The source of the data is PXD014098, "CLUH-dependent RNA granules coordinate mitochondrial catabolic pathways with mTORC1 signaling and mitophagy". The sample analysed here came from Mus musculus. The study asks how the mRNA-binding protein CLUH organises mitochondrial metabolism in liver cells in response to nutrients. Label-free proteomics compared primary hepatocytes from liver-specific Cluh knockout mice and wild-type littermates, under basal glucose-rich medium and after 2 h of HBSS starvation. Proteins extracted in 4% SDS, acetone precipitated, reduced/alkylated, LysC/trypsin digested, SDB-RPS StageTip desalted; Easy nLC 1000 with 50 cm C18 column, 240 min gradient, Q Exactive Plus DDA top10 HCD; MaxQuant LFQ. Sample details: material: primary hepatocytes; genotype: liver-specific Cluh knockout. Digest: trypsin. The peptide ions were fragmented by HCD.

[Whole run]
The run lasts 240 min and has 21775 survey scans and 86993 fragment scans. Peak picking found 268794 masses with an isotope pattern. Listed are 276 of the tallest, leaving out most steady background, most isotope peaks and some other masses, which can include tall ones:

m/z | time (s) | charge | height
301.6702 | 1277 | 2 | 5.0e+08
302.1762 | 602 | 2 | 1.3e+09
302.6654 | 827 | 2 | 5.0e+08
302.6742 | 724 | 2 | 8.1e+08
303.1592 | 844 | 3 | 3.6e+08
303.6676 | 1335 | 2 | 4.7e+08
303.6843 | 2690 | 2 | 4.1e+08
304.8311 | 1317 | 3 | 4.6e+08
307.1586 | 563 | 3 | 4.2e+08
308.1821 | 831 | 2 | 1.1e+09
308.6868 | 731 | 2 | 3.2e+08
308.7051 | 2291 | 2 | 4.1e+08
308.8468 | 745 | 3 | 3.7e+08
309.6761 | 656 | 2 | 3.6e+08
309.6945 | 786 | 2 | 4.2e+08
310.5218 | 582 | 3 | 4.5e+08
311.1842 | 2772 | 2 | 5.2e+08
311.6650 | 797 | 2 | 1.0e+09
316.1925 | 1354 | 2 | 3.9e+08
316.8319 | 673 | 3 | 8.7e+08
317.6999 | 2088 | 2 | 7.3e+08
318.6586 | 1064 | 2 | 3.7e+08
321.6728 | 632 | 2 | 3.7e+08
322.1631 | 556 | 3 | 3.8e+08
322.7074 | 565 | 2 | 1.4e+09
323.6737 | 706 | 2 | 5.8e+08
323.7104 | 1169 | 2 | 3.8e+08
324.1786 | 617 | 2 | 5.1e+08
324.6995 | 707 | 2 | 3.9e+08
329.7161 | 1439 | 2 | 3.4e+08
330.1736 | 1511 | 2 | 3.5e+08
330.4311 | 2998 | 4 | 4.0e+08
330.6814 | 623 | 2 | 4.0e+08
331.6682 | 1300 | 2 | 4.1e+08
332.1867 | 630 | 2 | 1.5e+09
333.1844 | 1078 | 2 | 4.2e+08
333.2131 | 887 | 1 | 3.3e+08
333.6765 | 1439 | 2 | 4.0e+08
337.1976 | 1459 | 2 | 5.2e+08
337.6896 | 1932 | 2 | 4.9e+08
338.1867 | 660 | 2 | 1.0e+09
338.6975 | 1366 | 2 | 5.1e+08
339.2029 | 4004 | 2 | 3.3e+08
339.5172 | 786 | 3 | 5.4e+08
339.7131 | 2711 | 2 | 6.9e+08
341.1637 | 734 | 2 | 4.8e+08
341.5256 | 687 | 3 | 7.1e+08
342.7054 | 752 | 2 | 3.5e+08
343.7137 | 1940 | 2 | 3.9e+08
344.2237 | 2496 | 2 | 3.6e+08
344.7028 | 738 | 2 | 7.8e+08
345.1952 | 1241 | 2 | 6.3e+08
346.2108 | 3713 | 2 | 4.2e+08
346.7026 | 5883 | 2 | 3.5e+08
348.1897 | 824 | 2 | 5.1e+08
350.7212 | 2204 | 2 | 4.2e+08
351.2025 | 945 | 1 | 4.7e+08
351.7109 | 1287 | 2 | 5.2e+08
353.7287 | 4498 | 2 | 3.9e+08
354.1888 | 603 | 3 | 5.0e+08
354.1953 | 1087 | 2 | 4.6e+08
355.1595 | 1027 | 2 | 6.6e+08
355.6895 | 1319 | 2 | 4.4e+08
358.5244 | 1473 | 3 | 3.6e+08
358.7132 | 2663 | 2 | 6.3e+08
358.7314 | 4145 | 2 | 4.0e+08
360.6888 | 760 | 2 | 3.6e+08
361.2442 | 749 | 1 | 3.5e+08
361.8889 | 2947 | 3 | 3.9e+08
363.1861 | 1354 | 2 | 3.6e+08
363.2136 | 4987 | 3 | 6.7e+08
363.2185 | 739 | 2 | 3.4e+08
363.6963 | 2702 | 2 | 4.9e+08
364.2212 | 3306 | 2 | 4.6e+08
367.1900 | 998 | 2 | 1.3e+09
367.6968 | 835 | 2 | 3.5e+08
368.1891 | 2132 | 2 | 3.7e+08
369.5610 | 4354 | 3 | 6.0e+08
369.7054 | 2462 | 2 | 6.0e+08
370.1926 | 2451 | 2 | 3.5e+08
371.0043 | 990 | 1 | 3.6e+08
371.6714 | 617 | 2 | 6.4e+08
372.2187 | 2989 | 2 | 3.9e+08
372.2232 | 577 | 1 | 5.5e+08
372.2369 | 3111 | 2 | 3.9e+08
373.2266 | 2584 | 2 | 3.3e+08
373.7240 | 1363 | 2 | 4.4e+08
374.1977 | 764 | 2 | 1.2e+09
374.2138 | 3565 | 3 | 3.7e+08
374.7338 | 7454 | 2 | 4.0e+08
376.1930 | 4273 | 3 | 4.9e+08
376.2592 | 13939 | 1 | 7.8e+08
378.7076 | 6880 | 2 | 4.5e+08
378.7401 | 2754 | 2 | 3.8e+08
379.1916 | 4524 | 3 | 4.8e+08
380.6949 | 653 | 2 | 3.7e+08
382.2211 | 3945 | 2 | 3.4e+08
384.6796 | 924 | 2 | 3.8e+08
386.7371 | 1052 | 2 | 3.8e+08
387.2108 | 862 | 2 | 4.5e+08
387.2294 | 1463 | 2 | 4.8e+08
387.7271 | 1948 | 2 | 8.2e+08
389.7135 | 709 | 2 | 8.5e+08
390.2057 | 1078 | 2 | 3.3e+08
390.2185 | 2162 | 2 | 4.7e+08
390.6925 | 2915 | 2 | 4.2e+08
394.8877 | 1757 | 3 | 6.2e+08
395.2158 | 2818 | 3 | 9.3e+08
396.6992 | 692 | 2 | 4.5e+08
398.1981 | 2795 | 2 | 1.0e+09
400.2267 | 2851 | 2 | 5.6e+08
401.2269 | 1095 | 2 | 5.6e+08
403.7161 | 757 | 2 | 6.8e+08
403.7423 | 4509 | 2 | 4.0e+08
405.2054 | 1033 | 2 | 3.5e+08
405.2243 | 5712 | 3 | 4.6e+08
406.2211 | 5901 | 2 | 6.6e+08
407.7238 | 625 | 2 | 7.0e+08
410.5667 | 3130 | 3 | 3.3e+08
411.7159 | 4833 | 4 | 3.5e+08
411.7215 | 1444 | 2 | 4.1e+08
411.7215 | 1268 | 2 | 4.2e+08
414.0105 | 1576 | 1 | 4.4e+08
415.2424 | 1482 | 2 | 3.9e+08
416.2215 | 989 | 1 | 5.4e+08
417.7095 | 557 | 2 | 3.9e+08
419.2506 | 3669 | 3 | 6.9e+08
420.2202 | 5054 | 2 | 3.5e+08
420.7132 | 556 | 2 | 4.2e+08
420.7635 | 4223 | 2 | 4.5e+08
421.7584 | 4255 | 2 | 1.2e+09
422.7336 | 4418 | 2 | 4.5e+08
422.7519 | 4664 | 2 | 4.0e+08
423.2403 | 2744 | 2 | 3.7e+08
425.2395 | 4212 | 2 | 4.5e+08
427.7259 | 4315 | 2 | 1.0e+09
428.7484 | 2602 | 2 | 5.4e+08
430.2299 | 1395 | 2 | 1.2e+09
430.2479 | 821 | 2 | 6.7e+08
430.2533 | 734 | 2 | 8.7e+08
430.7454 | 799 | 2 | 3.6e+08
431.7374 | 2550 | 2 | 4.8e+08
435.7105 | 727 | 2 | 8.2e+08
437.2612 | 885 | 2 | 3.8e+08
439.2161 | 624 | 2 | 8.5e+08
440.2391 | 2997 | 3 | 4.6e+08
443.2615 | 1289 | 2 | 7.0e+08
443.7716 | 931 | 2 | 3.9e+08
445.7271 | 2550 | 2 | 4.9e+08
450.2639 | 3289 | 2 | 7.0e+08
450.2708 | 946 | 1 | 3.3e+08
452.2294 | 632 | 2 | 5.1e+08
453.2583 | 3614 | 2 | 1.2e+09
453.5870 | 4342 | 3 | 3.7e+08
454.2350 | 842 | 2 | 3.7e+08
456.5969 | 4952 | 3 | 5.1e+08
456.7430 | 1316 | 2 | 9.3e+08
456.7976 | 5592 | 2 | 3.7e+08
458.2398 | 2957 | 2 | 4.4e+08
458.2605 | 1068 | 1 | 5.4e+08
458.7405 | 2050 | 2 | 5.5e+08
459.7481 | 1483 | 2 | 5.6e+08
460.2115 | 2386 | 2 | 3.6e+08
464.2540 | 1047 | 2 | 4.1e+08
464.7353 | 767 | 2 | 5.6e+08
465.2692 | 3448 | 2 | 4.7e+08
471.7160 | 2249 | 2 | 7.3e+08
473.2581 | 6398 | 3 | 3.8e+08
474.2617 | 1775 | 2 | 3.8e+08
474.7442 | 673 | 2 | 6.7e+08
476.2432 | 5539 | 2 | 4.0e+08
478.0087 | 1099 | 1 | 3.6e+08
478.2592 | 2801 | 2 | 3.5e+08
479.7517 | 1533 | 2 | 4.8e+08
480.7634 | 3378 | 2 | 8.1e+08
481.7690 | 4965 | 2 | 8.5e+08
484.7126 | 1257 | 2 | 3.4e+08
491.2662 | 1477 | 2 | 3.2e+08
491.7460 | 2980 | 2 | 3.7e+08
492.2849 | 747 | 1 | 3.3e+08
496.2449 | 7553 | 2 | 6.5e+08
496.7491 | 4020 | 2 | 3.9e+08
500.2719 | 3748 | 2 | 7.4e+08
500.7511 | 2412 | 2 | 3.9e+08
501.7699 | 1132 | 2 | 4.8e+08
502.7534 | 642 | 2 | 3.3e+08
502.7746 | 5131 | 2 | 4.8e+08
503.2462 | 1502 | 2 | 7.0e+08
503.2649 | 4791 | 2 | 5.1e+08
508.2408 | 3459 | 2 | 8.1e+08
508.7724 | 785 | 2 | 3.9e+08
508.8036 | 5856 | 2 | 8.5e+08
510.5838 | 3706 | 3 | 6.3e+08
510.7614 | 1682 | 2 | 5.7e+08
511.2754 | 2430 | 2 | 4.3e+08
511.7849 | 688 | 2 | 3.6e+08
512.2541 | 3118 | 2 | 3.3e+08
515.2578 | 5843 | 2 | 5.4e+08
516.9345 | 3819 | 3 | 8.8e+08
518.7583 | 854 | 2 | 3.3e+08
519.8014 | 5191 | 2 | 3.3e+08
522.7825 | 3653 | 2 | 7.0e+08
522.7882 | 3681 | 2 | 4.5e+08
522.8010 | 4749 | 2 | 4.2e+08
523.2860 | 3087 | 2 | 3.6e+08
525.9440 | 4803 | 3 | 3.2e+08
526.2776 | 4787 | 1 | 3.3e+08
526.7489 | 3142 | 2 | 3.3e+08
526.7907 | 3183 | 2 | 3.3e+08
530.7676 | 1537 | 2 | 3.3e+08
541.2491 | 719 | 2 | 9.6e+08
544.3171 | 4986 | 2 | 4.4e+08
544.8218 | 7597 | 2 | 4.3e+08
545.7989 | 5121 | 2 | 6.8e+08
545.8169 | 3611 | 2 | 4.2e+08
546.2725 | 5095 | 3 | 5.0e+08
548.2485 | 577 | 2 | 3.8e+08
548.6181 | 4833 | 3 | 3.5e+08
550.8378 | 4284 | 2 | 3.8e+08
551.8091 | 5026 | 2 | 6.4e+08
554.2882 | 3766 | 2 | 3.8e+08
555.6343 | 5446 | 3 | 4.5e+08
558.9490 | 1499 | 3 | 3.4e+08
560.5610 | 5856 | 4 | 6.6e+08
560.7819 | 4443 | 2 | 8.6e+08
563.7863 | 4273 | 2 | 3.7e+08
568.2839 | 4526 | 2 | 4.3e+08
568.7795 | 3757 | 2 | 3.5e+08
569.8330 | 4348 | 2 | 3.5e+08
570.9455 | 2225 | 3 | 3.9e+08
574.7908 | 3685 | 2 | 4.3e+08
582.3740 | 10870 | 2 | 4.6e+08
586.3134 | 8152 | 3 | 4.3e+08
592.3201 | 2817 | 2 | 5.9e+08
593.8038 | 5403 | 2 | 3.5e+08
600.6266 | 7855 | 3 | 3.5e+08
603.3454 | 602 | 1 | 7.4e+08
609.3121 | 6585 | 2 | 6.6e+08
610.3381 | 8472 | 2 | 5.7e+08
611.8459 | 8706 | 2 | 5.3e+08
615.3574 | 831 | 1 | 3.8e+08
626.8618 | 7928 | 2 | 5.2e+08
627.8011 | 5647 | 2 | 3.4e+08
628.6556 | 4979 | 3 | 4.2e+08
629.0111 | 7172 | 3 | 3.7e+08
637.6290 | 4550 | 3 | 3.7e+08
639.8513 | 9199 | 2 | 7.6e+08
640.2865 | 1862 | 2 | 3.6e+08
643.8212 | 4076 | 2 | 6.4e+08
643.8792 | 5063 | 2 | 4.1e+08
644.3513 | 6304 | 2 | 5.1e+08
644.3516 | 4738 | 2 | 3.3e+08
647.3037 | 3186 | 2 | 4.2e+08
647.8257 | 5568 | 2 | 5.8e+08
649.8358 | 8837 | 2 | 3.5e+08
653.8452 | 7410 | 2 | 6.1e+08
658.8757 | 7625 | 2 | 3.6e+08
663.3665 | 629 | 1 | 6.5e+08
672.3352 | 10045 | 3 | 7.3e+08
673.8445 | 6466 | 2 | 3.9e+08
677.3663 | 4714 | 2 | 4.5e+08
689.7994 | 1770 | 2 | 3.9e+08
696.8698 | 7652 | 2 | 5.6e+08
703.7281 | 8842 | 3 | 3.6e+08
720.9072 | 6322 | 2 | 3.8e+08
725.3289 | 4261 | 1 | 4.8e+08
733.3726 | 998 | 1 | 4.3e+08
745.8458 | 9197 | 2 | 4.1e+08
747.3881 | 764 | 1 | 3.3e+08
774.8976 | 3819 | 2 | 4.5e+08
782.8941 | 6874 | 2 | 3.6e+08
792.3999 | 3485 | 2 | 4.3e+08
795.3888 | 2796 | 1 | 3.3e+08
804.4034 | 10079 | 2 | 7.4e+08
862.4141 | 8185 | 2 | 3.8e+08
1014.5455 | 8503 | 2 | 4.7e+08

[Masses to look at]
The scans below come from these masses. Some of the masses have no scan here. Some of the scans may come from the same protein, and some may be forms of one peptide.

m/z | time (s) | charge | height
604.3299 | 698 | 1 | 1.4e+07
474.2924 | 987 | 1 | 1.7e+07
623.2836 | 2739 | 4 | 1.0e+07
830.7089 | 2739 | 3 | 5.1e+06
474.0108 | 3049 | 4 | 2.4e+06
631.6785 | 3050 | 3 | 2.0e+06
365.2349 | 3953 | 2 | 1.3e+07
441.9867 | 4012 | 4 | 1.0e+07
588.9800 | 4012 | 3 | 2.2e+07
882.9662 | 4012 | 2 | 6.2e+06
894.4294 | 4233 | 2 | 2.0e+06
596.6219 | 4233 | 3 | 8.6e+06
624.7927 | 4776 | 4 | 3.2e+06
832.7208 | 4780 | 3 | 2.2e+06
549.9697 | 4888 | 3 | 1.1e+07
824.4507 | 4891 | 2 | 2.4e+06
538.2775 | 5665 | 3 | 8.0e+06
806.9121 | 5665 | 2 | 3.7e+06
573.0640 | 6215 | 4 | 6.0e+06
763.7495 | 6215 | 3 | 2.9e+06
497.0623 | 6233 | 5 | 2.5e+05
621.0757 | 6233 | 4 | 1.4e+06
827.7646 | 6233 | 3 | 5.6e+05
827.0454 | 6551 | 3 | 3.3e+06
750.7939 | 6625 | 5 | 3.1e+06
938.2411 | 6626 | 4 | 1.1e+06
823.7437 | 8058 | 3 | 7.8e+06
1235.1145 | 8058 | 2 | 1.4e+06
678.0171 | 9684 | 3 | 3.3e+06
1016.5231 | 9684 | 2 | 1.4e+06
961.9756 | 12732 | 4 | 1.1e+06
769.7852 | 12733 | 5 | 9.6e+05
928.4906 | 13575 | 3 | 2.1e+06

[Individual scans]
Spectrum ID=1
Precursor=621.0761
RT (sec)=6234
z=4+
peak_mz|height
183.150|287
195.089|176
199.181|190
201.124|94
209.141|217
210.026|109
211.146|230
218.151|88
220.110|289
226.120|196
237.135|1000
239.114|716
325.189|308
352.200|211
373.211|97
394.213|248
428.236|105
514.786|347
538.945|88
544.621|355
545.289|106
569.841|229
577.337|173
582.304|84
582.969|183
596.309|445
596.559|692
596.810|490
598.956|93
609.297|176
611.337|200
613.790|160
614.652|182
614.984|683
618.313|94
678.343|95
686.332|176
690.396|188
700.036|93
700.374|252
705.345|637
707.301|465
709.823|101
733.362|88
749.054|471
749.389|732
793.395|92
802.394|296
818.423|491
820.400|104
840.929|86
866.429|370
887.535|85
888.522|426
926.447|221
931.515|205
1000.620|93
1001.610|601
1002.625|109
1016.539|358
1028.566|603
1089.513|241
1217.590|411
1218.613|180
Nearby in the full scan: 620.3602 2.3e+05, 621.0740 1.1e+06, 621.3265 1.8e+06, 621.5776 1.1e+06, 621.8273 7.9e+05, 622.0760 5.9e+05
Peptide call: VHFTAERSAYYKPLLSAEEAAK
Probability correct: 90%
Source protein: Staphylococcal nuclease domain-containing protein 1 (Snd1, Q78PY7)
Peak assignments:
201.124	y2-17
209.141	a2
218.151	y2
237.135	b2
514.786	y10^2
596.309	y21^4
596.559	y21^4 iso1
596.810	y21^4 iso2
618.313	y6
700.036	y19^3
705.345	y7
749.054	y20^3
749.389	y20^3 iso1
818.423	y8
931.515	y9
1028.566	y10

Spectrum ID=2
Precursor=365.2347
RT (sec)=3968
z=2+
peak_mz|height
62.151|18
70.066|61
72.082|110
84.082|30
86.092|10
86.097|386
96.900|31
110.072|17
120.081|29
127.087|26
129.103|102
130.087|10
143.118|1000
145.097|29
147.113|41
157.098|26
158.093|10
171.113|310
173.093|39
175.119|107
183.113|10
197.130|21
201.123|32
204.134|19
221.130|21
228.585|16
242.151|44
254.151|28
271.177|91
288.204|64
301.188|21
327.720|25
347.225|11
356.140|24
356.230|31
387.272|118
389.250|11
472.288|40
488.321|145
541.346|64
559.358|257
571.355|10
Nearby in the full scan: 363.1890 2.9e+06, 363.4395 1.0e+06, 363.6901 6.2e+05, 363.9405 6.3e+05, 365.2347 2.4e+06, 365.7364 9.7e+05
Peptide call: GLATVIR
Probability correct: 80%
Source protein: Staphylococcal nuclease domain-containing protein 1 (Snd1, Q78PY7) (or a close relative), if the peptide is right
Peak assignments:
72.082	immonium V
86.097	immonium L/I
143.118	a2
145.097	int. AT-28
158.093	y1-17
171.113	b2
173.093	int. AT
175.119	y1
183.113	int. TV-18
201.123	int. TV
242.151	b3
271.177	y2-17
288.204	y2
327.720	y6-18^2
356.230	parent-18^2
387.272	y3
488.321	y4
541.346	y5-18
559.358	y5

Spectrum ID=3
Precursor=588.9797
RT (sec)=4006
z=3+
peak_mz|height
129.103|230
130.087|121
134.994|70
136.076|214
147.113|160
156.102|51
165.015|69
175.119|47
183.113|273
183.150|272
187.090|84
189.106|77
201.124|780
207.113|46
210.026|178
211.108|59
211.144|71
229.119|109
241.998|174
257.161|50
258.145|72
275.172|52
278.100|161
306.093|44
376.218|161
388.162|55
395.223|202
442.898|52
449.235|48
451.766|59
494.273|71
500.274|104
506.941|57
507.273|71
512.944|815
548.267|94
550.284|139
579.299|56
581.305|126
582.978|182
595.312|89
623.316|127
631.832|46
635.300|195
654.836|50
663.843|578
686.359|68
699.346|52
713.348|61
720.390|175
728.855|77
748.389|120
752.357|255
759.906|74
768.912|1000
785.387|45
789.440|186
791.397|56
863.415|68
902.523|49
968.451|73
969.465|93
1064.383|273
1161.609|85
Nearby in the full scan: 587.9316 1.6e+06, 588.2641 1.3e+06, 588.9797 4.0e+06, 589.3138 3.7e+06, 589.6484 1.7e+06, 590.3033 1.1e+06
Peptide call: EVPIHRVADISGDTQK
Probability correct: 99%
Source protein: Staphylococcal nuclease domain-containing protein 1 (Snd1, Q78PY7)
Peak assignments:
129.103	y1-18
130.087	y1-17
147.113	y1
183.150	int. PI-28
201.124	a2
211.108	b2-18
211.144	int. PI
229.119	b2
257.161	y2-18
258.145	y2-17
275.172	y2
376.218	y3
451.766	b8^2
500.274	b9-18^2
512.944	y14^3
548.267	y5
582.978	parent-18^3
595.312	y11^2
635.300	y6
654.836	y12-18^2
663.843	y12^2
686.359	b13-18^2
720.390	y13^2
748.389	y7
759.906	y14-18^2
768.912	y14^2
863.415	y8
902.523	b8

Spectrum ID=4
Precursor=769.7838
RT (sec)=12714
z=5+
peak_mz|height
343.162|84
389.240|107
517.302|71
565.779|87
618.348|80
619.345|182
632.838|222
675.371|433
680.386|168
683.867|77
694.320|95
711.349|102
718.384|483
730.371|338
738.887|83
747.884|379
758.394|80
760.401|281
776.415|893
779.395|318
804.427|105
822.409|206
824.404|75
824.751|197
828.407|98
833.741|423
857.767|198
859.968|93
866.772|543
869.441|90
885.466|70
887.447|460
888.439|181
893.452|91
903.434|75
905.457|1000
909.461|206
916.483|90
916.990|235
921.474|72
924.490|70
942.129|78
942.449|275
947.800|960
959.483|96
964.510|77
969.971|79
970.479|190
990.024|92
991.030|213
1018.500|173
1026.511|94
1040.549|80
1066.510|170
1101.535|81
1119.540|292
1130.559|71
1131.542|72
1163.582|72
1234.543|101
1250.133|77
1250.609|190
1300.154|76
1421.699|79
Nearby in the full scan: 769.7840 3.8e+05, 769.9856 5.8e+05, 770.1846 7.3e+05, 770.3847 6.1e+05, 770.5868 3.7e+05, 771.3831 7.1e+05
Peptide call: ERSASYKPVFVTEITDDLHFYVQDVETGTQLEK
Probability correct: 99%
Source protein: Staphylococcal nuclease domain-containing protein 1 (Snd1, Q78PY7)
Peak assignments:
343.162	int. VQD
389.240	y3
517.302	y4
618.348	y5
632.838	b11^2
675.371	y6
694.320	b6
730.371	b19^3
738.887	b13-18^2
747.884	b13^2
758.394	y7-18
776.415	y7
779.395	b20^3
804.427	b14^2
822.409	b7
833.741	b21^3
866.772	b22^3
887.447	y8-18
888.439	y8-17
905.457	y8
909.461	b23^3
947.800	b24^3
969.971	b17^2
1026.511	b18^2
1101.535	y10-18
1119.540	y10
1250.133	b21^2

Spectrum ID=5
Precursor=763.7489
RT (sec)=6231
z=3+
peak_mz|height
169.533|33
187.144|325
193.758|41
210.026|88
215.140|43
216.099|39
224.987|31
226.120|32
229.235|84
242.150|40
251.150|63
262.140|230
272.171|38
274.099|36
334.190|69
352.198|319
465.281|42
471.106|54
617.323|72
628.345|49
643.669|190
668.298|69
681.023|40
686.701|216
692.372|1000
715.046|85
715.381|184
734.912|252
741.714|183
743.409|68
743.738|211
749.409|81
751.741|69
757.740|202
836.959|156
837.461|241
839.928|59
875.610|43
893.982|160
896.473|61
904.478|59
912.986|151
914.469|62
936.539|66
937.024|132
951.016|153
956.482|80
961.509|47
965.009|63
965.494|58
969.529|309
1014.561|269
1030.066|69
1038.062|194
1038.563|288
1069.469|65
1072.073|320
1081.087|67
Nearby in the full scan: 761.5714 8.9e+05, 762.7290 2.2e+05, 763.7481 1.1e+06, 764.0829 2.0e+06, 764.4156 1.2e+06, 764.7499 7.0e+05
Peptide call: TIHLSSIRPPRLEGDNIQDK
Probability correct: 90%
Source protein: Staphylococcal nuclease domain-containing protein 1 (Snd1, Q78PY7)
Peak assignments:
187.144	a2
215.140	b2
262.140	y2
334.190	b3-18
352.198	b3
465.281	b4
617.323	y5
692.372	y18^3
757.740	parent-18^3
836.959	b15^2
837.461	b15^2 iso1
893.982	b16^2
904.478	y16-17^2
912.986	y16^2
969.529	y17^2
1014.561	b18^2
1038.062	y18^2
1038.563	y18^2 iso1
1072.073	b19^2

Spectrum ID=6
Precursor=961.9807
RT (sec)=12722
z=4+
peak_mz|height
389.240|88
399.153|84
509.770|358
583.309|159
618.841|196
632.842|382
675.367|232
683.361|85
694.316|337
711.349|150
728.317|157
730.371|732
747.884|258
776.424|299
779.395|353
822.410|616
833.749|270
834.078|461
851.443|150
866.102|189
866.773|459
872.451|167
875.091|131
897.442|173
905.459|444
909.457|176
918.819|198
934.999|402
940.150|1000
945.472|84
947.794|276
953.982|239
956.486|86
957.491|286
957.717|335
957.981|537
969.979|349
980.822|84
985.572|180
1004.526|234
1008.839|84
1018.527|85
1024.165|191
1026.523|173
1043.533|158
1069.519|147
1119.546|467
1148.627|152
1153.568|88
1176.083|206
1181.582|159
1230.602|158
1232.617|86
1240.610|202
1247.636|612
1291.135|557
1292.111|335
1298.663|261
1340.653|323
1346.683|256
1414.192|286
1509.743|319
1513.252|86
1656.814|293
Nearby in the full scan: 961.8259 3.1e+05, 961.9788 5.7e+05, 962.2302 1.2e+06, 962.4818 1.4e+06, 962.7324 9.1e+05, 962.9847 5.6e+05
Same neutral mass as scan 4, in a different charge state and at about the same time. Shared peaks include that scan's b22^3, b23^3, b24^3, y3, y6, y7, y8 and y10.
Peptide call: ERSASYKPVFVTEITDDLHFYVQDVETGTQLEK
Probability correct: 99%
Source protein: Staphylococcal nuclease domain-containing protein 1 (Snd1, Q78PY7)
Peak assignments:
389.240	y3
509.770	b9^2
583.309	b10^2
632.842	b11^2
675.367	y6
683.361	b12^2
694.316	b6
730.371	b19^3
747.884	b13^2
776.424	y7
779.395	b20^3
822.410	b7
833.749	b21^3
834.078	b21^3 iso1
866.773	b22^3
897.442	y15^2
905.459	y8
909.457	b23^3
945.472	y16-17^2
947.794	b24^3
953.982	y16^2
957.491	parent-18^4
957.717	parent-17^4
969.979	b17^2
980.822	b25^3
1004.526	y9
1018.527	b9
1026.523	b18^2
1119.546	y10
1176.083	y20^2
1230.602	y11-17
1240.610	y21^2
1247.636	y11
1291.135	y22^2
1340.653	y23^2
1346.683	y12
1414.192	y24^2
1509.743	y13
1656.814	y14

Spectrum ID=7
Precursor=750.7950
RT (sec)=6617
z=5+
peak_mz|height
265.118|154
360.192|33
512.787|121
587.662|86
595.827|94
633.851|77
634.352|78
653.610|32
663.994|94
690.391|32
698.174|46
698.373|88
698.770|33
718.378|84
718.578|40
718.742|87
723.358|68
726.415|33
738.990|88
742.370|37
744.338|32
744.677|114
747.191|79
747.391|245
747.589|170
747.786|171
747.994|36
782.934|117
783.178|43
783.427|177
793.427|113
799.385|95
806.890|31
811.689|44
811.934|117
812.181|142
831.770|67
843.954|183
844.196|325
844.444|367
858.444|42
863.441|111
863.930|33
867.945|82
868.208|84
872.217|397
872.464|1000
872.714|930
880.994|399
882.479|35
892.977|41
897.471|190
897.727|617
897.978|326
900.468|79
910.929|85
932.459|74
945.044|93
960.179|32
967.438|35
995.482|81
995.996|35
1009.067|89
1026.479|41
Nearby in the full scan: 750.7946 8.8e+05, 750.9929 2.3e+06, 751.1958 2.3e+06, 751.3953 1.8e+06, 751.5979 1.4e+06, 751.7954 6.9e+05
Peptide call: YTIENPRHFVDSHHQKPVNAIIEHVRDGSVVR
Probability correct: 90%
Source protein: Staphylococcal nuclease domain-containing protein 1 (Snd1, Q78PY7)
Peak assignments:
265.118	b2
360.192	b3-18
512.787	y9^2
587.662	y16^3
633.851	y11^2
634.352	y11^2 iso1
663.994	b16^3
690.391	y12^2
718.742	y19^3
747.191	parent-18^5
747.391	parent-17^5
747.589	parent-17^5 iso1
747.786	parent-17^5 iso2
782.934	y14^2
793.427	y21^3
831.770	y22^3
872.464	y16-17^2
880.994	y16^2
945.044	y17^2
995.482	b16^2
1009.067	y18^2

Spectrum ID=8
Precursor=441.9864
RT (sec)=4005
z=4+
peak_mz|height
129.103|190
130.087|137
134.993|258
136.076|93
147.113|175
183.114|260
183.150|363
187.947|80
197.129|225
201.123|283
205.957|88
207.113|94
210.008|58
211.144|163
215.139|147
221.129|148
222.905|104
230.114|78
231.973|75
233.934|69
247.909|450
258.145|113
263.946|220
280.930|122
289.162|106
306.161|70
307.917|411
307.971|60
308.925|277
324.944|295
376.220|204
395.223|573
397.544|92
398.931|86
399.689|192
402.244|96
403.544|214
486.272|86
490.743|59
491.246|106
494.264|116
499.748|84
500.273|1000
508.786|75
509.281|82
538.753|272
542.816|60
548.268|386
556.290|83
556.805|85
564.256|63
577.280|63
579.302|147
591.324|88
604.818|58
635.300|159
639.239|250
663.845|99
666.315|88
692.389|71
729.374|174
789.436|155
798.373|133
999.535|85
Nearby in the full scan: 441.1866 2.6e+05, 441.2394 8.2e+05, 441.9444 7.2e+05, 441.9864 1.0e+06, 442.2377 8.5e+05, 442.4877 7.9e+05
The same neutral mass as scan 3, at another charge and at about the same time. Shared peaks include that scan's y1, y3, y5, y6 and y12^2.
Peptide call: EVPIHRVADISGDTQK
Probability correct: 90%
Source protein: Staphylococcal nuclease domain-containing protein 1 (Snd1, Q78PY7)
Peak assignments:
129.103	y1-18
130.087	y1-17
147.113	y1
201.123	a2
258.145	y2-17
376.220	y3
491.246	y4
500.273	b9-18^2
509.281	b9^2
548.268	y5
635.300	y6
663.845	y12^2
999.535	b9-18

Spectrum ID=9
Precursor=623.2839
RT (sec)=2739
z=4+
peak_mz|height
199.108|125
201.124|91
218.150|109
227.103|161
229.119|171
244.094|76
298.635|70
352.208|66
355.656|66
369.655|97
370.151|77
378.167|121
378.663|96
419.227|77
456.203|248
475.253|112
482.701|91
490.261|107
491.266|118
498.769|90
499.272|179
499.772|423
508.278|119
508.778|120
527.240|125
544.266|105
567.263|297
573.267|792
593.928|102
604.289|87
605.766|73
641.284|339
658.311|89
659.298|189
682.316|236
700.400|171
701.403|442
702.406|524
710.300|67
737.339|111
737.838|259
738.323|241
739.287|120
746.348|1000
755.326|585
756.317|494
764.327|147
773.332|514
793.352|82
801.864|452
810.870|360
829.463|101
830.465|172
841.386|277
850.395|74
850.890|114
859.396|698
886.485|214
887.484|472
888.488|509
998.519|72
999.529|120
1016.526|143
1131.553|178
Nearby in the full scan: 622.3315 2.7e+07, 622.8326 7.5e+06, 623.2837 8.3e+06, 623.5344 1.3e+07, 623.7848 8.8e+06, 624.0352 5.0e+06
Peptide call: EGMRANNPEQNRLSEC[Carbamidomethyl]EEQAK
Probability correct: 90%
Source protein: Staphylococcal nuclease domain-containing protein 1 (Snd1, Q78PY7)
Peak assignments:
199.108	int. PE-28
201.124	y2-17
218.150	y2
227.103	int. PE
378.167	b7-18^2
378.663	b7-17^2
456.203	b4-18
475.253	y4
527.240	b5-18
573.267	y14^3
604.289	y5
641.284	b6-18
659.298	b6
682.316	y11^2
737.339	y12-18^2
737.838	y12-17^2
746.348	y12^2
755.326	b7-18
756.317	b7-17
764.327	y6
773.332	b7
801.864	y13-18^2
810.870	y13^2
850.395	y14-18^2
850.890	y14-17^2
859.396	y14^2

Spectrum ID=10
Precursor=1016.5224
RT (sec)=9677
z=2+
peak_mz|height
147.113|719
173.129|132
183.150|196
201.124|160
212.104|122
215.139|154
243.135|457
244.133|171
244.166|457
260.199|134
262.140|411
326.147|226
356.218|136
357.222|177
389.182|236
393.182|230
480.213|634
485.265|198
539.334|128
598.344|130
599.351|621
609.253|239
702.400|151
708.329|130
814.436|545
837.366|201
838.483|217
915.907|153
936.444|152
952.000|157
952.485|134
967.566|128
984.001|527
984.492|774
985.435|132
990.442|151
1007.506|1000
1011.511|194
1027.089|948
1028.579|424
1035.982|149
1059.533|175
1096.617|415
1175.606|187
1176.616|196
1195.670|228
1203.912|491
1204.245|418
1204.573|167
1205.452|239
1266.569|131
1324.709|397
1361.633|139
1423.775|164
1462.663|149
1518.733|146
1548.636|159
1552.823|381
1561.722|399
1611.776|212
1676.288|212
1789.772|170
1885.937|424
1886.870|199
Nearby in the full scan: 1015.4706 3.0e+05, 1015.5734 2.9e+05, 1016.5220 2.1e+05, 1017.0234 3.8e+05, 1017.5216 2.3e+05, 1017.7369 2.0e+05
Peptide call: ELVLQREVEVEVESMDK
Probability correct: 98%
Source protein: Staphylococcal nuclease domain-containing protein 1 (Snd1, Q78PY7)
Peak assignments:
147.113	y1
215.139	a2
243.135	b2
244.133	y2-18
262.140	y2
393.182	y3
480.213	y4
598.344	b10^2
609.253	y5
708.329	y6
837.366	y7
936.444	y8
952.000	y16^2
967.566	b8
1007.506	parent-18^2
1096.617	b9
1195.670	b10
1324.709	b11
1423.775	b12
1552.823	b13
1885.937	b16

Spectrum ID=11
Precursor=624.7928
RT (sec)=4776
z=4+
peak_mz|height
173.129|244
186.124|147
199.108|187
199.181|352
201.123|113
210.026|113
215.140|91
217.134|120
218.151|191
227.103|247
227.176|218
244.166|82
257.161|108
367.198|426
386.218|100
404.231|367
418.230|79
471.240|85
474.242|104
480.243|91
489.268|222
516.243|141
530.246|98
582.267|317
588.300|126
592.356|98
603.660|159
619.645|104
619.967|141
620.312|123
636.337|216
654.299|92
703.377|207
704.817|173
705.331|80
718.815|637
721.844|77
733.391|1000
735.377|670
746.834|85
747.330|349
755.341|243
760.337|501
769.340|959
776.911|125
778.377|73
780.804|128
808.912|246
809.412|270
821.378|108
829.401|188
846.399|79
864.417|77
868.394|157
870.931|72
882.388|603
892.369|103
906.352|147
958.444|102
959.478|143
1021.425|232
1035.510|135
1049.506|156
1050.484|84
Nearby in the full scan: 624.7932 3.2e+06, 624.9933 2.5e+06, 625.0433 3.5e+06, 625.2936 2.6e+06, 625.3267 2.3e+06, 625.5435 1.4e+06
Peptide call: C[Carbamidomethyl]PTFRRETDGSETPEPFAAEAK
Probability correct: 90%
Source protein: Staphylococcal nuclease domain-containing protein 1 (Snd1, Q78PY7)
Peak assignments:
199.108	int. PT
201.123	y2-17
218.151	y2
227.103	int. PE
367.198	y7^2
418.230	y4
471.240	y9-18^2
480.243	y9^2
489.268	y5
516.243	b8-17^2
582.267	b9^2
636.337	y6
654.299	b11^2
718.815	b12^2
733.391	y7
760.337	b20^3
769.340	b13^2
882.388	b15^2
959.478	y9

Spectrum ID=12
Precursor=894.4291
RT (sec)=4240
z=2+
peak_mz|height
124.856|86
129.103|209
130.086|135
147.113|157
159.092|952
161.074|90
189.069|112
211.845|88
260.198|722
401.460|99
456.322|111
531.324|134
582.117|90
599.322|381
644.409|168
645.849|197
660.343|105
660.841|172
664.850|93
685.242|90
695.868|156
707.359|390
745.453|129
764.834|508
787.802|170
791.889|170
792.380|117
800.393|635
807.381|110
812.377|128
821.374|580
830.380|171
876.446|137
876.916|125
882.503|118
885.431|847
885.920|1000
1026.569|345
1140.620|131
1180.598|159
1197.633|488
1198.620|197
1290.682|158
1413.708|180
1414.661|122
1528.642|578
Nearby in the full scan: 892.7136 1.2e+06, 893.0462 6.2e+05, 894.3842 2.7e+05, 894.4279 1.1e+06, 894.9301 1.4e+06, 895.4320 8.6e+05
Peptide call: GMWSEGNGSHTIRDLK
Probability correct: 99%
Source protein: Staphylococcal nuclease domain-containing protein 1 (Snd1, Q78PY7)
Peak assignments:
129.103	y1-18
130.086	y1-17
147.113	y1
159.092	immonium W
161.074	a2
189.069	b2
260.198	y2
531.324	y4
599.322	y11^2
644.409	y5
707.359	y13^2
745.453	y6
764.834	b14^2
791.889	y14-17^2
800.393	y14^2
812.377	b15-18^2
821.374	b15^2
882.503	y7
885.431	parent-18^2
885.920	parent-17^2
1026.569	y9
1140.620	y10
1180.598	y11-17
1197.633	y11
1413.708	y13
1528.642	b14

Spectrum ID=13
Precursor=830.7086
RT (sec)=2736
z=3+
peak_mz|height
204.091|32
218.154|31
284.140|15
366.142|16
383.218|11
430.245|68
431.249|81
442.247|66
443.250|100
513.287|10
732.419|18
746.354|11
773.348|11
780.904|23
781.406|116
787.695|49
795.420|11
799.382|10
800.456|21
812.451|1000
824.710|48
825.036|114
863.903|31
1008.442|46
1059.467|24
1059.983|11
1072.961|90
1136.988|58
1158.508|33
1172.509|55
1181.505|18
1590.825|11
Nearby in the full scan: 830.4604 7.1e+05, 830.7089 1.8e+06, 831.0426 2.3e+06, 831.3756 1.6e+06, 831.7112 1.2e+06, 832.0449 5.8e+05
Same neutral mass as scan 9, in a different charge state and at about the same time. The peaks in common include scan 9's b7, y2 and y12^2.
Peptide call: EGMRANNPEQNRLSEC[Carbamidomethyl]EEQAK
Probability correct: 90%
Source protein: Staphylococcal nuclease domain-containing protein 1 (Snd1, Q78PY7)
Peak assignments:
218.154	y2
746.354	y12^2
773.348	b7
787.695	y20^3
799.382	b14^2
824.710	parent-18^3
825.036	parent-17^3
863.903	b15^2
1008.442	b17^2
1072.961	b18^2
1136.988	b19^2
1172.509	b20^2

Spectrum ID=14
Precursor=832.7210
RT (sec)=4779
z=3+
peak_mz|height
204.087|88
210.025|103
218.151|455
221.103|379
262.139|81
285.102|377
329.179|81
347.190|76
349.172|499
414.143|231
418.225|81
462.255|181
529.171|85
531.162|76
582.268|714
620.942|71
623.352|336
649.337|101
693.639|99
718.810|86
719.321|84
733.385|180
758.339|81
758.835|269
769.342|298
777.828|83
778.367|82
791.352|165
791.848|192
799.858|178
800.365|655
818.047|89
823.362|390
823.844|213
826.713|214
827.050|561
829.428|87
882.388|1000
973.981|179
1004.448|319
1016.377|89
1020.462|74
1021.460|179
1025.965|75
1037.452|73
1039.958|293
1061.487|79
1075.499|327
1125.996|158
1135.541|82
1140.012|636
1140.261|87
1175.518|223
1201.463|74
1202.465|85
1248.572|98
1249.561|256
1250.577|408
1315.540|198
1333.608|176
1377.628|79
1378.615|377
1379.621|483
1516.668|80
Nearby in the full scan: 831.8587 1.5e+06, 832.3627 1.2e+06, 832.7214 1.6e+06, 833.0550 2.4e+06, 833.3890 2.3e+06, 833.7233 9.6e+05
Same neutral mass as scan 11, in a different charge state and at about the same time. Shared peaks include scan 11's b9^2, b12^2, b13^2, b15^2, y2, y4 and y7.
Peptide call: C[Carbamidomethyl]PTFRRETDGSETPEPFAAEAK
Probability correct: 90%
Source protein: Staphylococcal nuclease domain-containing protein 1 (Snd1, Q78PY7)
Peak assignments:
218.151	y2
329.179	y3-18
347.190	y3
418.225	y4
582.268	b9^2
718.810	b12^2
733.385	y7
769.342	b13^2
826.713	parent-18^3
827.050	parent-17^3
882.388	b15^2
1004.448	b17^2
1039.958	b18^2
1075.499	b19^2
1140.012	b20^2
1175.518	b21^2
1333.608	y13
Further peaks fit a co-eluting peptide: M[Oxidation]HEDINEEWISDK [z=2] - y2 262.139, b2 285.102, y3 349.172, b3 414.143, y4 462.255, b4 529.171, y8 1020.462, y10 1248.572

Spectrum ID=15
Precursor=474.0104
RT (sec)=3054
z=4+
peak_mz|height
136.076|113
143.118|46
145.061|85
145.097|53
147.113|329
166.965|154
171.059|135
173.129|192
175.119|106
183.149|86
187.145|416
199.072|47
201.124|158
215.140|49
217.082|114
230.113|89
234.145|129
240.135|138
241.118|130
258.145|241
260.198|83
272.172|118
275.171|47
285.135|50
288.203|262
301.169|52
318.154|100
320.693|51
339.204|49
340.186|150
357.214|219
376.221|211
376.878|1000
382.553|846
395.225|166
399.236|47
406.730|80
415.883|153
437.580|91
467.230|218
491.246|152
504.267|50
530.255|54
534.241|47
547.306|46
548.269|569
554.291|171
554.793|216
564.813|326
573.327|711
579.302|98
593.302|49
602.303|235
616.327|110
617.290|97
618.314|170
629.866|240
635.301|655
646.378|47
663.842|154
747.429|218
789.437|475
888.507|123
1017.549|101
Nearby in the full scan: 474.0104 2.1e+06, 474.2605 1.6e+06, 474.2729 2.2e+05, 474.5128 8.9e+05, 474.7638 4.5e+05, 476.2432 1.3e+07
Against scan 3, the neutral mass is about 128.10 Da heavier. Shared peaks include that scan's y1, y2, y3, y5, y6 and y12^2. Moved by the same mass: scan 3's b2 to 357.214 (b3 here).
Peptide call: KEVPIHRVADISGDTQK
Probability correct: 99%
Source protein: Staphylococcal nuclease domain-containing protein 1 (Snd1, Q78PY7)
Peak assignments:
145.061	int. SG
147.113	y1
173.129	int. IS-28
199.072	int. DT-18
201.124	int. IS
217.082	int. DT
230.113	int. TQ
240.135	b2-18
241.118	b2-17
258.145	b2
275.171	y2
318.154	y6^2
339.204	b3-18
340.186	b3-17
357.214	b3
376.221	y3
382.553	b10^3
491.246	y4
530.255	y5-18
548.269	y5
564.813	b10-17^2
573.327	b10^2
617.290	y6-18
629.866	b11^2
635.301	y6
663.842	y12^2

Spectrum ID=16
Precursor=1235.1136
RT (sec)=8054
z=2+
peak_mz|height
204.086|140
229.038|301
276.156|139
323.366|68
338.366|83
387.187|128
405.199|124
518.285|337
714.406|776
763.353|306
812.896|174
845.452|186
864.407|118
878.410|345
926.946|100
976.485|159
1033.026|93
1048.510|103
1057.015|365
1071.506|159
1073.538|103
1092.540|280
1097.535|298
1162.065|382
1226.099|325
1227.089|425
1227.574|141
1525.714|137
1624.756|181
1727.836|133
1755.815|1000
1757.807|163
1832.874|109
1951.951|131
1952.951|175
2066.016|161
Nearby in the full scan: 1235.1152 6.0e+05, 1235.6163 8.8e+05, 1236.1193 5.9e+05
Peptide call: VWAHYEERPVEEVMPVLEEK
Probability correct: 99%
Source protein: Staphylococcal nuclease domain-containing protein 1 (Snd1, Q78PY7)
Peak assignments:
276.156	y2
387.187	y3-18
405.199	y3
518.285	y4
714.406	y6
763.353	b12^2
812.896	b13^2
845.452	y7
878.410	b14^2
926.946	b15^2
976.485	b16^2
1033.026	b17^2
1048.510	y17-17^2
1057.015	y17^2
1071.506	b8
1073.538	y9
1092.540	y18^2
1097.535	b18^2
1162.065	b19^2
1226.099	parent-18^2
1525.714	b12
1624.756	b13
1727.836	a14
1755.815	b14
1951.951	b16
1952.951	b16 iso1

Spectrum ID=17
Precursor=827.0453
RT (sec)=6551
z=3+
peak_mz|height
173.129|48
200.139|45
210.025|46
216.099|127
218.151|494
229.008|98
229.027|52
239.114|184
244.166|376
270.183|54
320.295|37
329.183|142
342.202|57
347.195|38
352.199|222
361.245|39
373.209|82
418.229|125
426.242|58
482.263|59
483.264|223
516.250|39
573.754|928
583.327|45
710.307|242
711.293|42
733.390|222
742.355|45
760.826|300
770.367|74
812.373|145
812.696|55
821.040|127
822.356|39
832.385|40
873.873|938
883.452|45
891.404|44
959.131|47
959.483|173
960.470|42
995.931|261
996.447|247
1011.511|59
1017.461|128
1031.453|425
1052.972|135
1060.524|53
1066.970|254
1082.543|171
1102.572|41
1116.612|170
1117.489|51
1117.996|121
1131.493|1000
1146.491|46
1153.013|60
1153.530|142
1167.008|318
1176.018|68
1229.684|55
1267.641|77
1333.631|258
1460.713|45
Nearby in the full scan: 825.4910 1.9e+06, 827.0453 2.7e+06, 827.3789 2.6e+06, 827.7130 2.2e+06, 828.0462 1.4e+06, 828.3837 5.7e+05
Peptide call: C[Pyro-carbamidomethyl]PTFRRETDGSETPEPFAAEAK
Probability correct: 35%
Source protein: Staphylococcal nuclease domain-containing protein 1 (Snd1, Q78PY7), if the peptide is right
Peak assignments:
200.139	y2-18
218.151	y2
329.183	y3-18
347.195	y3
418.229	y4
516.250	b8^2
573.754	b9^2
710.307	b12^2
733.390	y7
760.826	b13^2
821.040	parent-18^3
873.873	b15^2
959.483	y9
995.931	b17^2
1060.524	y10
1066.970	b19^2
1131.493	b20^2
1146.491	b9
1167.008	b21^2
1333.631	y13

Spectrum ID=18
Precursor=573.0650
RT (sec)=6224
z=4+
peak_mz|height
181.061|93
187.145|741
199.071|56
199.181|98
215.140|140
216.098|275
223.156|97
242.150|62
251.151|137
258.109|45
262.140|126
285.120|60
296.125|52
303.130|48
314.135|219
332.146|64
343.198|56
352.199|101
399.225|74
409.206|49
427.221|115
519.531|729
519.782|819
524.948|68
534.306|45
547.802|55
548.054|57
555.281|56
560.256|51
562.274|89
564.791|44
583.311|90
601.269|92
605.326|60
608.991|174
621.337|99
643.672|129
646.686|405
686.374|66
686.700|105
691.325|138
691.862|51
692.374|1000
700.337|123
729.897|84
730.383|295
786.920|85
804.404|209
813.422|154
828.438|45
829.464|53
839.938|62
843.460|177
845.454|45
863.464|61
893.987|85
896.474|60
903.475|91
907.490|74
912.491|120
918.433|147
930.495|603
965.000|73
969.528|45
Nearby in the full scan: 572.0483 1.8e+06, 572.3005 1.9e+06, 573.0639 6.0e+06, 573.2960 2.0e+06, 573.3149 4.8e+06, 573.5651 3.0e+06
Same neutral mass as scan 5, at another charge and at about the same time. Shared peaks include that scan's b2, b3, b16^2, y2, y17^2 and y18^3.
Peptide call: TIHLSSIRPPRLEGDNIQDK
Probability correct: 90%
Source protein: Staphylococcal nuclease domain-containing protein 1 (Snd1, Q78PY7)
Peak assignments:
187.145	a2
215.140	b2
262.140	y2
352.199	b3
519.531	y18^4
519.782	y18^4 iso1
534.306	b5-18
547.802	y19^4
548.054	y19^4 iso1
608.991	y16^3
621.337	b6-18
646.686	y17^3
692.374	y18^3
893.987	b16^2
969.528	y17^2

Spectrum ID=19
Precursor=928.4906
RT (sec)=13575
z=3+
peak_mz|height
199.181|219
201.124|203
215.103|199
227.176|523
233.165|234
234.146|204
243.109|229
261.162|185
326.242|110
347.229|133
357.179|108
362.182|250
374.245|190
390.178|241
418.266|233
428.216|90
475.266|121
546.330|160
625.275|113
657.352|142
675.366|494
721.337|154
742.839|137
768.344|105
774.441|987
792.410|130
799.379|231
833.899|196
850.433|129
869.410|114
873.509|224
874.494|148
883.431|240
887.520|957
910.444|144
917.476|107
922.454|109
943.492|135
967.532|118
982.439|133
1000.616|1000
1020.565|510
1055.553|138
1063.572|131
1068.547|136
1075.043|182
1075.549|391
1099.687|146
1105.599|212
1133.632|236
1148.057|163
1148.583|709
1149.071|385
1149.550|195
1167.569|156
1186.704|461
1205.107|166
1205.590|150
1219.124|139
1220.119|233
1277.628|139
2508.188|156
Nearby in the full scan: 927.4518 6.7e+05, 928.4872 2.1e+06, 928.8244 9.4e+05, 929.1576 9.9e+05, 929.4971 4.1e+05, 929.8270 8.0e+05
Peptide call: AGNFIGWLHMDGANLSVLLVEQALSK
Probability correct: 99%
Source protein: Staphylococcal nuclease domain-containing protein 1 (Snd1, Q78PY7)
Peak assignments:
199.181	int. LL-28
201.124	y4-17^2
227.176	int. LL
233.165	int. FI-28
234.146	y2
243.109	b3
261.162	int. FI
326.242	int. VLL
347.229	y3
357.179	int. VEQ
362.182	a4
390.178	b4
418.266	y4
428.216	int. VEQA
546.330	y5
657.352	y6-18
675.366	y6
742.839	b14^2
774.441	y7
799.379	b15^2
833.899	b16-18^2
883.431	b17-18^2
887.520	y8
1000.616	y9
1099.687	y10
1186.704	y11
1219.124	b23^2

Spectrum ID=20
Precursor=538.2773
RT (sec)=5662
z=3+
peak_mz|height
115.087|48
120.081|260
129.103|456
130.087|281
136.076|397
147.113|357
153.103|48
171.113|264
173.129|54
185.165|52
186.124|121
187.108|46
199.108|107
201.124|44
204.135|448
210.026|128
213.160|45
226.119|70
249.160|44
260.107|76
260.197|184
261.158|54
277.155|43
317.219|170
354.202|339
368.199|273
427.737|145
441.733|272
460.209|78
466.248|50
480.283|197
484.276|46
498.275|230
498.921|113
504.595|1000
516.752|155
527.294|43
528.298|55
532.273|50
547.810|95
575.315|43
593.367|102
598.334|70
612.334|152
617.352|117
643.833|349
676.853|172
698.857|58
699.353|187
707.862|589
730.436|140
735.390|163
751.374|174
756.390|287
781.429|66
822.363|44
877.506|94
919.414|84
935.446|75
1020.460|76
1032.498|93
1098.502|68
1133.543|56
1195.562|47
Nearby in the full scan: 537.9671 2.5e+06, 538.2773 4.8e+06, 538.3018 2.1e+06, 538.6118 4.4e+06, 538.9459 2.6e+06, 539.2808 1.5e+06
Peptide call: TPQGREYGMIYLGK
Probability correct: 99%
Source protein: Staphylococcal nuclease domain-containing protein 1 (Snd1, Q78PY7)
Peak assignments:
129.103	y1-18
130.087	y1-17
136.076	immonium Y
147.113	y1
171.113	a2
186.124	y2-18
187.108	y2-17
199.108	b2
204.135	y2
317.219	y3
480.283	y4
504.595	y13^3
532.273	parent-18^3
593.367	y5
643.833	y11^2
698.857	y12-18^2
699.353	y12-17^2
707.862	y12^2
756.390	y13^2
781.429	y7
1020.460	b9
1133.543	b10
Further peaks fit a co-eluting peptide: IQREAHFLVEELK [z=3] - y2 260.197, b4 527.294, b5 598.334, y5 617.352, y6 730.436, b6 735.390, y7 877.506

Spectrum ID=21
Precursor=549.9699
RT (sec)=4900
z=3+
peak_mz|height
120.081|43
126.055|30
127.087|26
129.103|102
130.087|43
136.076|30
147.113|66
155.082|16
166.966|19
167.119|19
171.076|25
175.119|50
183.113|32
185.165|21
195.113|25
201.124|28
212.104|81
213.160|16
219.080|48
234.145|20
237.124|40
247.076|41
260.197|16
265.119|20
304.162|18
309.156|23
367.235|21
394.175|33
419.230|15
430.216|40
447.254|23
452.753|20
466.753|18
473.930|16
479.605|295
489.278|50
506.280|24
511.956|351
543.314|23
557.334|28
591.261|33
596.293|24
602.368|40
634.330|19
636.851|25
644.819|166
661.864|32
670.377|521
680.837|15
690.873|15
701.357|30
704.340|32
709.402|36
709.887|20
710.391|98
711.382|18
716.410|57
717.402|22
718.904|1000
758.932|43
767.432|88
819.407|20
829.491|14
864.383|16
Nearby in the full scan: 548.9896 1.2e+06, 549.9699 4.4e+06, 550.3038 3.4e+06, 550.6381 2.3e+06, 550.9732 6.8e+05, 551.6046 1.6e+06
Peptide call: GGPPPERQINLSNIR
Probability correct: 99%
Source protein: Staphylococcal nuclease domain-containing protein 1 (Snd1, Q78PY7)
Peak assignments:
127.087	int. GP-28
155.082	int. GP
167.119	int. PP-28
175.119	y1
183.113	int. LS-18
195.113	int. PP
201.124	int. LS
212.104	b3
309.156	b4
466.753	b9^2
479.605	y12^3
489.278	y4
511.956	y13^3
557.334	y9^2
602.368	y5
661.864	y11-17^2
670.377	y11^2
710.391	y12-17^2
716.410	y6
718.904	y12^2
767.432	y13^2
819.407	b8
829.491	y7

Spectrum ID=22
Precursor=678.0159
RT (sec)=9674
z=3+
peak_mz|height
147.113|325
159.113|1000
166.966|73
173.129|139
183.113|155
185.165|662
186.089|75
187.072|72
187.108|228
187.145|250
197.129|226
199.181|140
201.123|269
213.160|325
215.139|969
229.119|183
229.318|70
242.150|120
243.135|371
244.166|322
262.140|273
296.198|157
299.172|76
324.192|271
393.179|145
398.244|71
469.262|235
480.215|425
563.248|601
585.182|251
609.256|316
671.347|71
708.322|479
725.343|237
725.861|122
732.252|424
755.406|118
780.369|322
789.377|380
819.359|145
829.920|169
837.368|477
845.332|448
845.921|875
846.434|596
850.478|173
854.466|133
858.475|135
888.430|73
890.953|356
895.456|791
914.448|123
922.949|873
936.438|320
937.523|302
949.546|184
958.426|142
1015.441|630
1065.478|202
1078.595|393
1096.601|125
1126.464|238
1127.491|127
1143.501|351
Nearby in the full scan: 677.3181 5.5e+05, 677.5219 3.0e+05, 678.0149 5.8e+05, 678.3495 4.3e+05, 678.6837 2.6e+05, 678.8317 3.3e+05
Same neutral mass as scan 10, at another charge and at about the same time. The peaks in common include scan 10's y1, y2, y3, y4, y5, y6, y7 and y8.
Peptide call: ELVLQREVEVEVESMDK
Probability correct: 99%
Source protein: Staphylococcal nuclease domain-containing protein 1 (Snd1, Q78PY7)
Peak assignments:
147.113	y1
185.165	int. LV-28
201.123	int. EV-28
213.160	int. LV
215.139	a2
229.119	int. EV
242.150	int. LQ
243.135	b2
262.140	y2
324.192	b3-18
393.179	y3
480.215	y4
609.256	y5
708.322	y6
725.343	y12^2
780.369	y13-18^2
789.377	y13^2
819.359	y7-18
837.368	y7
845.921	y14^2
850.478	b7-18
895.456	y15^2
936.438	y8
949.546	b8-18
1065.478	y9
1078.595	b9-18
1096.601	b9

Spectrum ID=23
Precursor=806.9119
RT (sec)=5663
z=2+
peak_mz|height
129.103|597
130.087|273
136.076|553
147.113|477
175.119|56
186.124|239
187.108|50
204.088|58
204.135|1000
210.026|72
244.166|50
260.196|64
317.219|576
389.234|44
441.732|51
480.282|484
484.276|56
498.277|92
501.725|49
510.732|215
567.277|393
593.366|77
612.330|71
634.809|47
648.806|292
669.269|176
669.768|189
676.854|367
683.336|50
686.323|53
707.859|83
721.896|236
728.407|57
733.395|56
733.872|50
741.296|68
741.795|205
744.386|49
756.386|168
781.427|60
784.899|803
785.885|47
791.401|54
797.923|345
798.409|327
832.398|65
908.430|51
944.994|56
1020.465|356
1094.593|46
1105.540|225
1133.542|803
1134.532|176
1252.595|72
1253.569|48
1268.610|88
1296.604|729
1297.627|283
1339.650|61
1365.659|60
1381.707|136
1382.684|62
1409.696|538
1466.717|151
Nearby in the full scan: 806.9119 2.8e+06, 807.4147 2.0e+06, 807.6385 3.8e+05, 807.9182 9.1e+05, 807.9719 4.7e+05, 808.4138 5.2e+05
Same neutral mass as scan 20, at another charge and at about the same time. Shared peaks include that scan's y1, y2, y3, y4, y5, y7, y12^2 and y13^2.
Peptide call: TPQGREYGMIYLGK
Probability correct: 99%
Source protein: Staphylococcal nuclease domain-containing protein 1 (Snd1, Q78PY7)
Peak assignments:
129.103	y1-18
130.087	y1-17
136.076	immonium Y
147.113	y1
186.124	y2-18
187.108	y2-17
204.135	y2
317.219	y3
480.282	y4
501.725	b9-18^2
510.732	b9^2
567.277	b10^2
593.366	y5
648.806	b11^2
707.859	y12^2
756.386	y13^2
781.427	y7
798.409	parent-17^2
832.398	b7
1020.465	b9
1133.542	b10
1268.610	a11
1296.604	b11
1409.696	b12
1466.717	b13

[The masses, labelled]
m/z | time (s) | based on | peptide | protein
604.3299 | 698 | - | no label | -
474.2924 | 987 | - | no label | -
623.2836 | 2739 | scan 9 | EGMRANNPEQNRLSEC[Carbamidomethyl]EEQAK | Snd1
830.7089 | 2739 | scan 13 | EGMRANNPEQNRLSEC[Carbamidomethyl]EEQAK | Snd1
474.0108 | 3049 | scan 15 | KEVPIHRVADISGDTQK | Snd1
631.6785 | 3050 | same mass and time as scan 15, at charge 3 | KEVPIHRVADISGDTQK | Snd1
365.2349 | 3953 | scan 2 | GLATVIR (uncertain) | Snd1 (or a close relative), if the peptide is right
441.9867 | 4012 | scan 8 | EVPIHRVADISGDTQK | Snd1
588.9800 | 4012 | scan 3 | EVPIHRVADISGDTQK | Snd1
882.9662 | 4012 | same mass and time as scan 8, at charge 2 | EVPIHRVADISGDTQK | Snd1
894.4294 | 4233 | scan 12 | GMWSEGNGSHTIRDLK | Snd1
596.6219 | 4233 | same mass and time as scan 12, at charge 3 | GMWSEGNGSHTIRDLK | Snd1
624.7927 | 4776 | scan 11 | C[Carbamidomethyl]PTFRRETDGSETPEPFAAEAK | Snd1
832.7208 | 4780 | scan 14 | C[Carbamidomethyl]PTFRRETDGSETPEPFAAEAK | Snd1
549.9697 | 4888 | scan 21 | GGPPPERQINLSNIR | Snd1
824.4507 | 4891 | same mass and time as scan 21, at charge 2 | GGPPPERQINLSNIR | Snd1
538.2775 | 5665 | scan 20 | TPQGREYGMIYLGK | Snd1
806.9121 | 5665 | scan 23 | TPQGREYGMIYLGK | Snd1
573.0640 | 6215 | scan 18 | TIHLSSIRPPRLEGDNIQDK | Snd1
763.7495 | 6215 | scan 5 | TIHLSSIRPPRLEGDNIQDK | Snd1
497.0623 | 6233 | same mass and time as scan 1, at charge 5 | VHFTAERSAYYKPLLSAEEAAK | Snd1
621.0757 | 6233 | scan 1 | VHFTAERSAYYKPLLSAEEAAK | Snd1
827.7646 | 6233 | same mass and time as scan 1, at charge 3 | VHFTAERSAYYKPLLSAEEAAK | Snd1
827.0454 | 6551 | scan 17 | C[Pyro-carbamidomethyl]PTFRRETDGSETPEPFAAEAK (only a guess) | Snd1, if the peptide is right
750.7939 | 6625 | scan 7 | YTIENPRHFVDSHHQKPVNAIIEHVRDGSVVR | Snd1
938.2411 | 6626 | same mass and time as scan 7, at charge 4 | YTIENPRHFVDSHHQKPVNAIIEHVRDGSVVR | Snd1
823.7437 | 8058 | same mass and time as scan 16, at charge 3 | VWAHYEERPVEEVMPVLEEK | Snd1
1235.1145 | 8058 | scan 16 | VWAHYEERPVEEVMPVLEEK | Snd1
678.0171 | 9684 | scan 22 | ELVLQREVEVEVESMDK | Snd1
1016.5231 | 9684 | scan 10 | ELVLQREVEVEVESMDK | Snd1
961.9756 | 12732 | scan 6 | ERSASYKPVFVTEITDDLHFYVQDVETGTQLEK | Snd1
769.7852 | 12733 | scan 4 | ERSASYKPVFVTEITDDLHFYVQDVETGTQLEK | Snd1
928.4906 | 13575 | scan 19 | AGNFIGWLHMDGANLSVLLVEQALSK | Snd1

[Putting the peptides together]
- Scans 1, 3, 4, 5, 6, 7, 8, 9, 10, 11, 12, 13, 14, 15, 16, 18, 19, 20, 21, 22 and 23: 14 peptides of Staphylococcal nuclease domain-containing protein 1 (Snd1, Q78PY7). These scans cover residues 41-55, 103-116, 137-157, 162-209, 228-249, 367-386, 497-513, 587-651 and 657-709 of its 910 residues. Scans 2 and 17 may belong here too.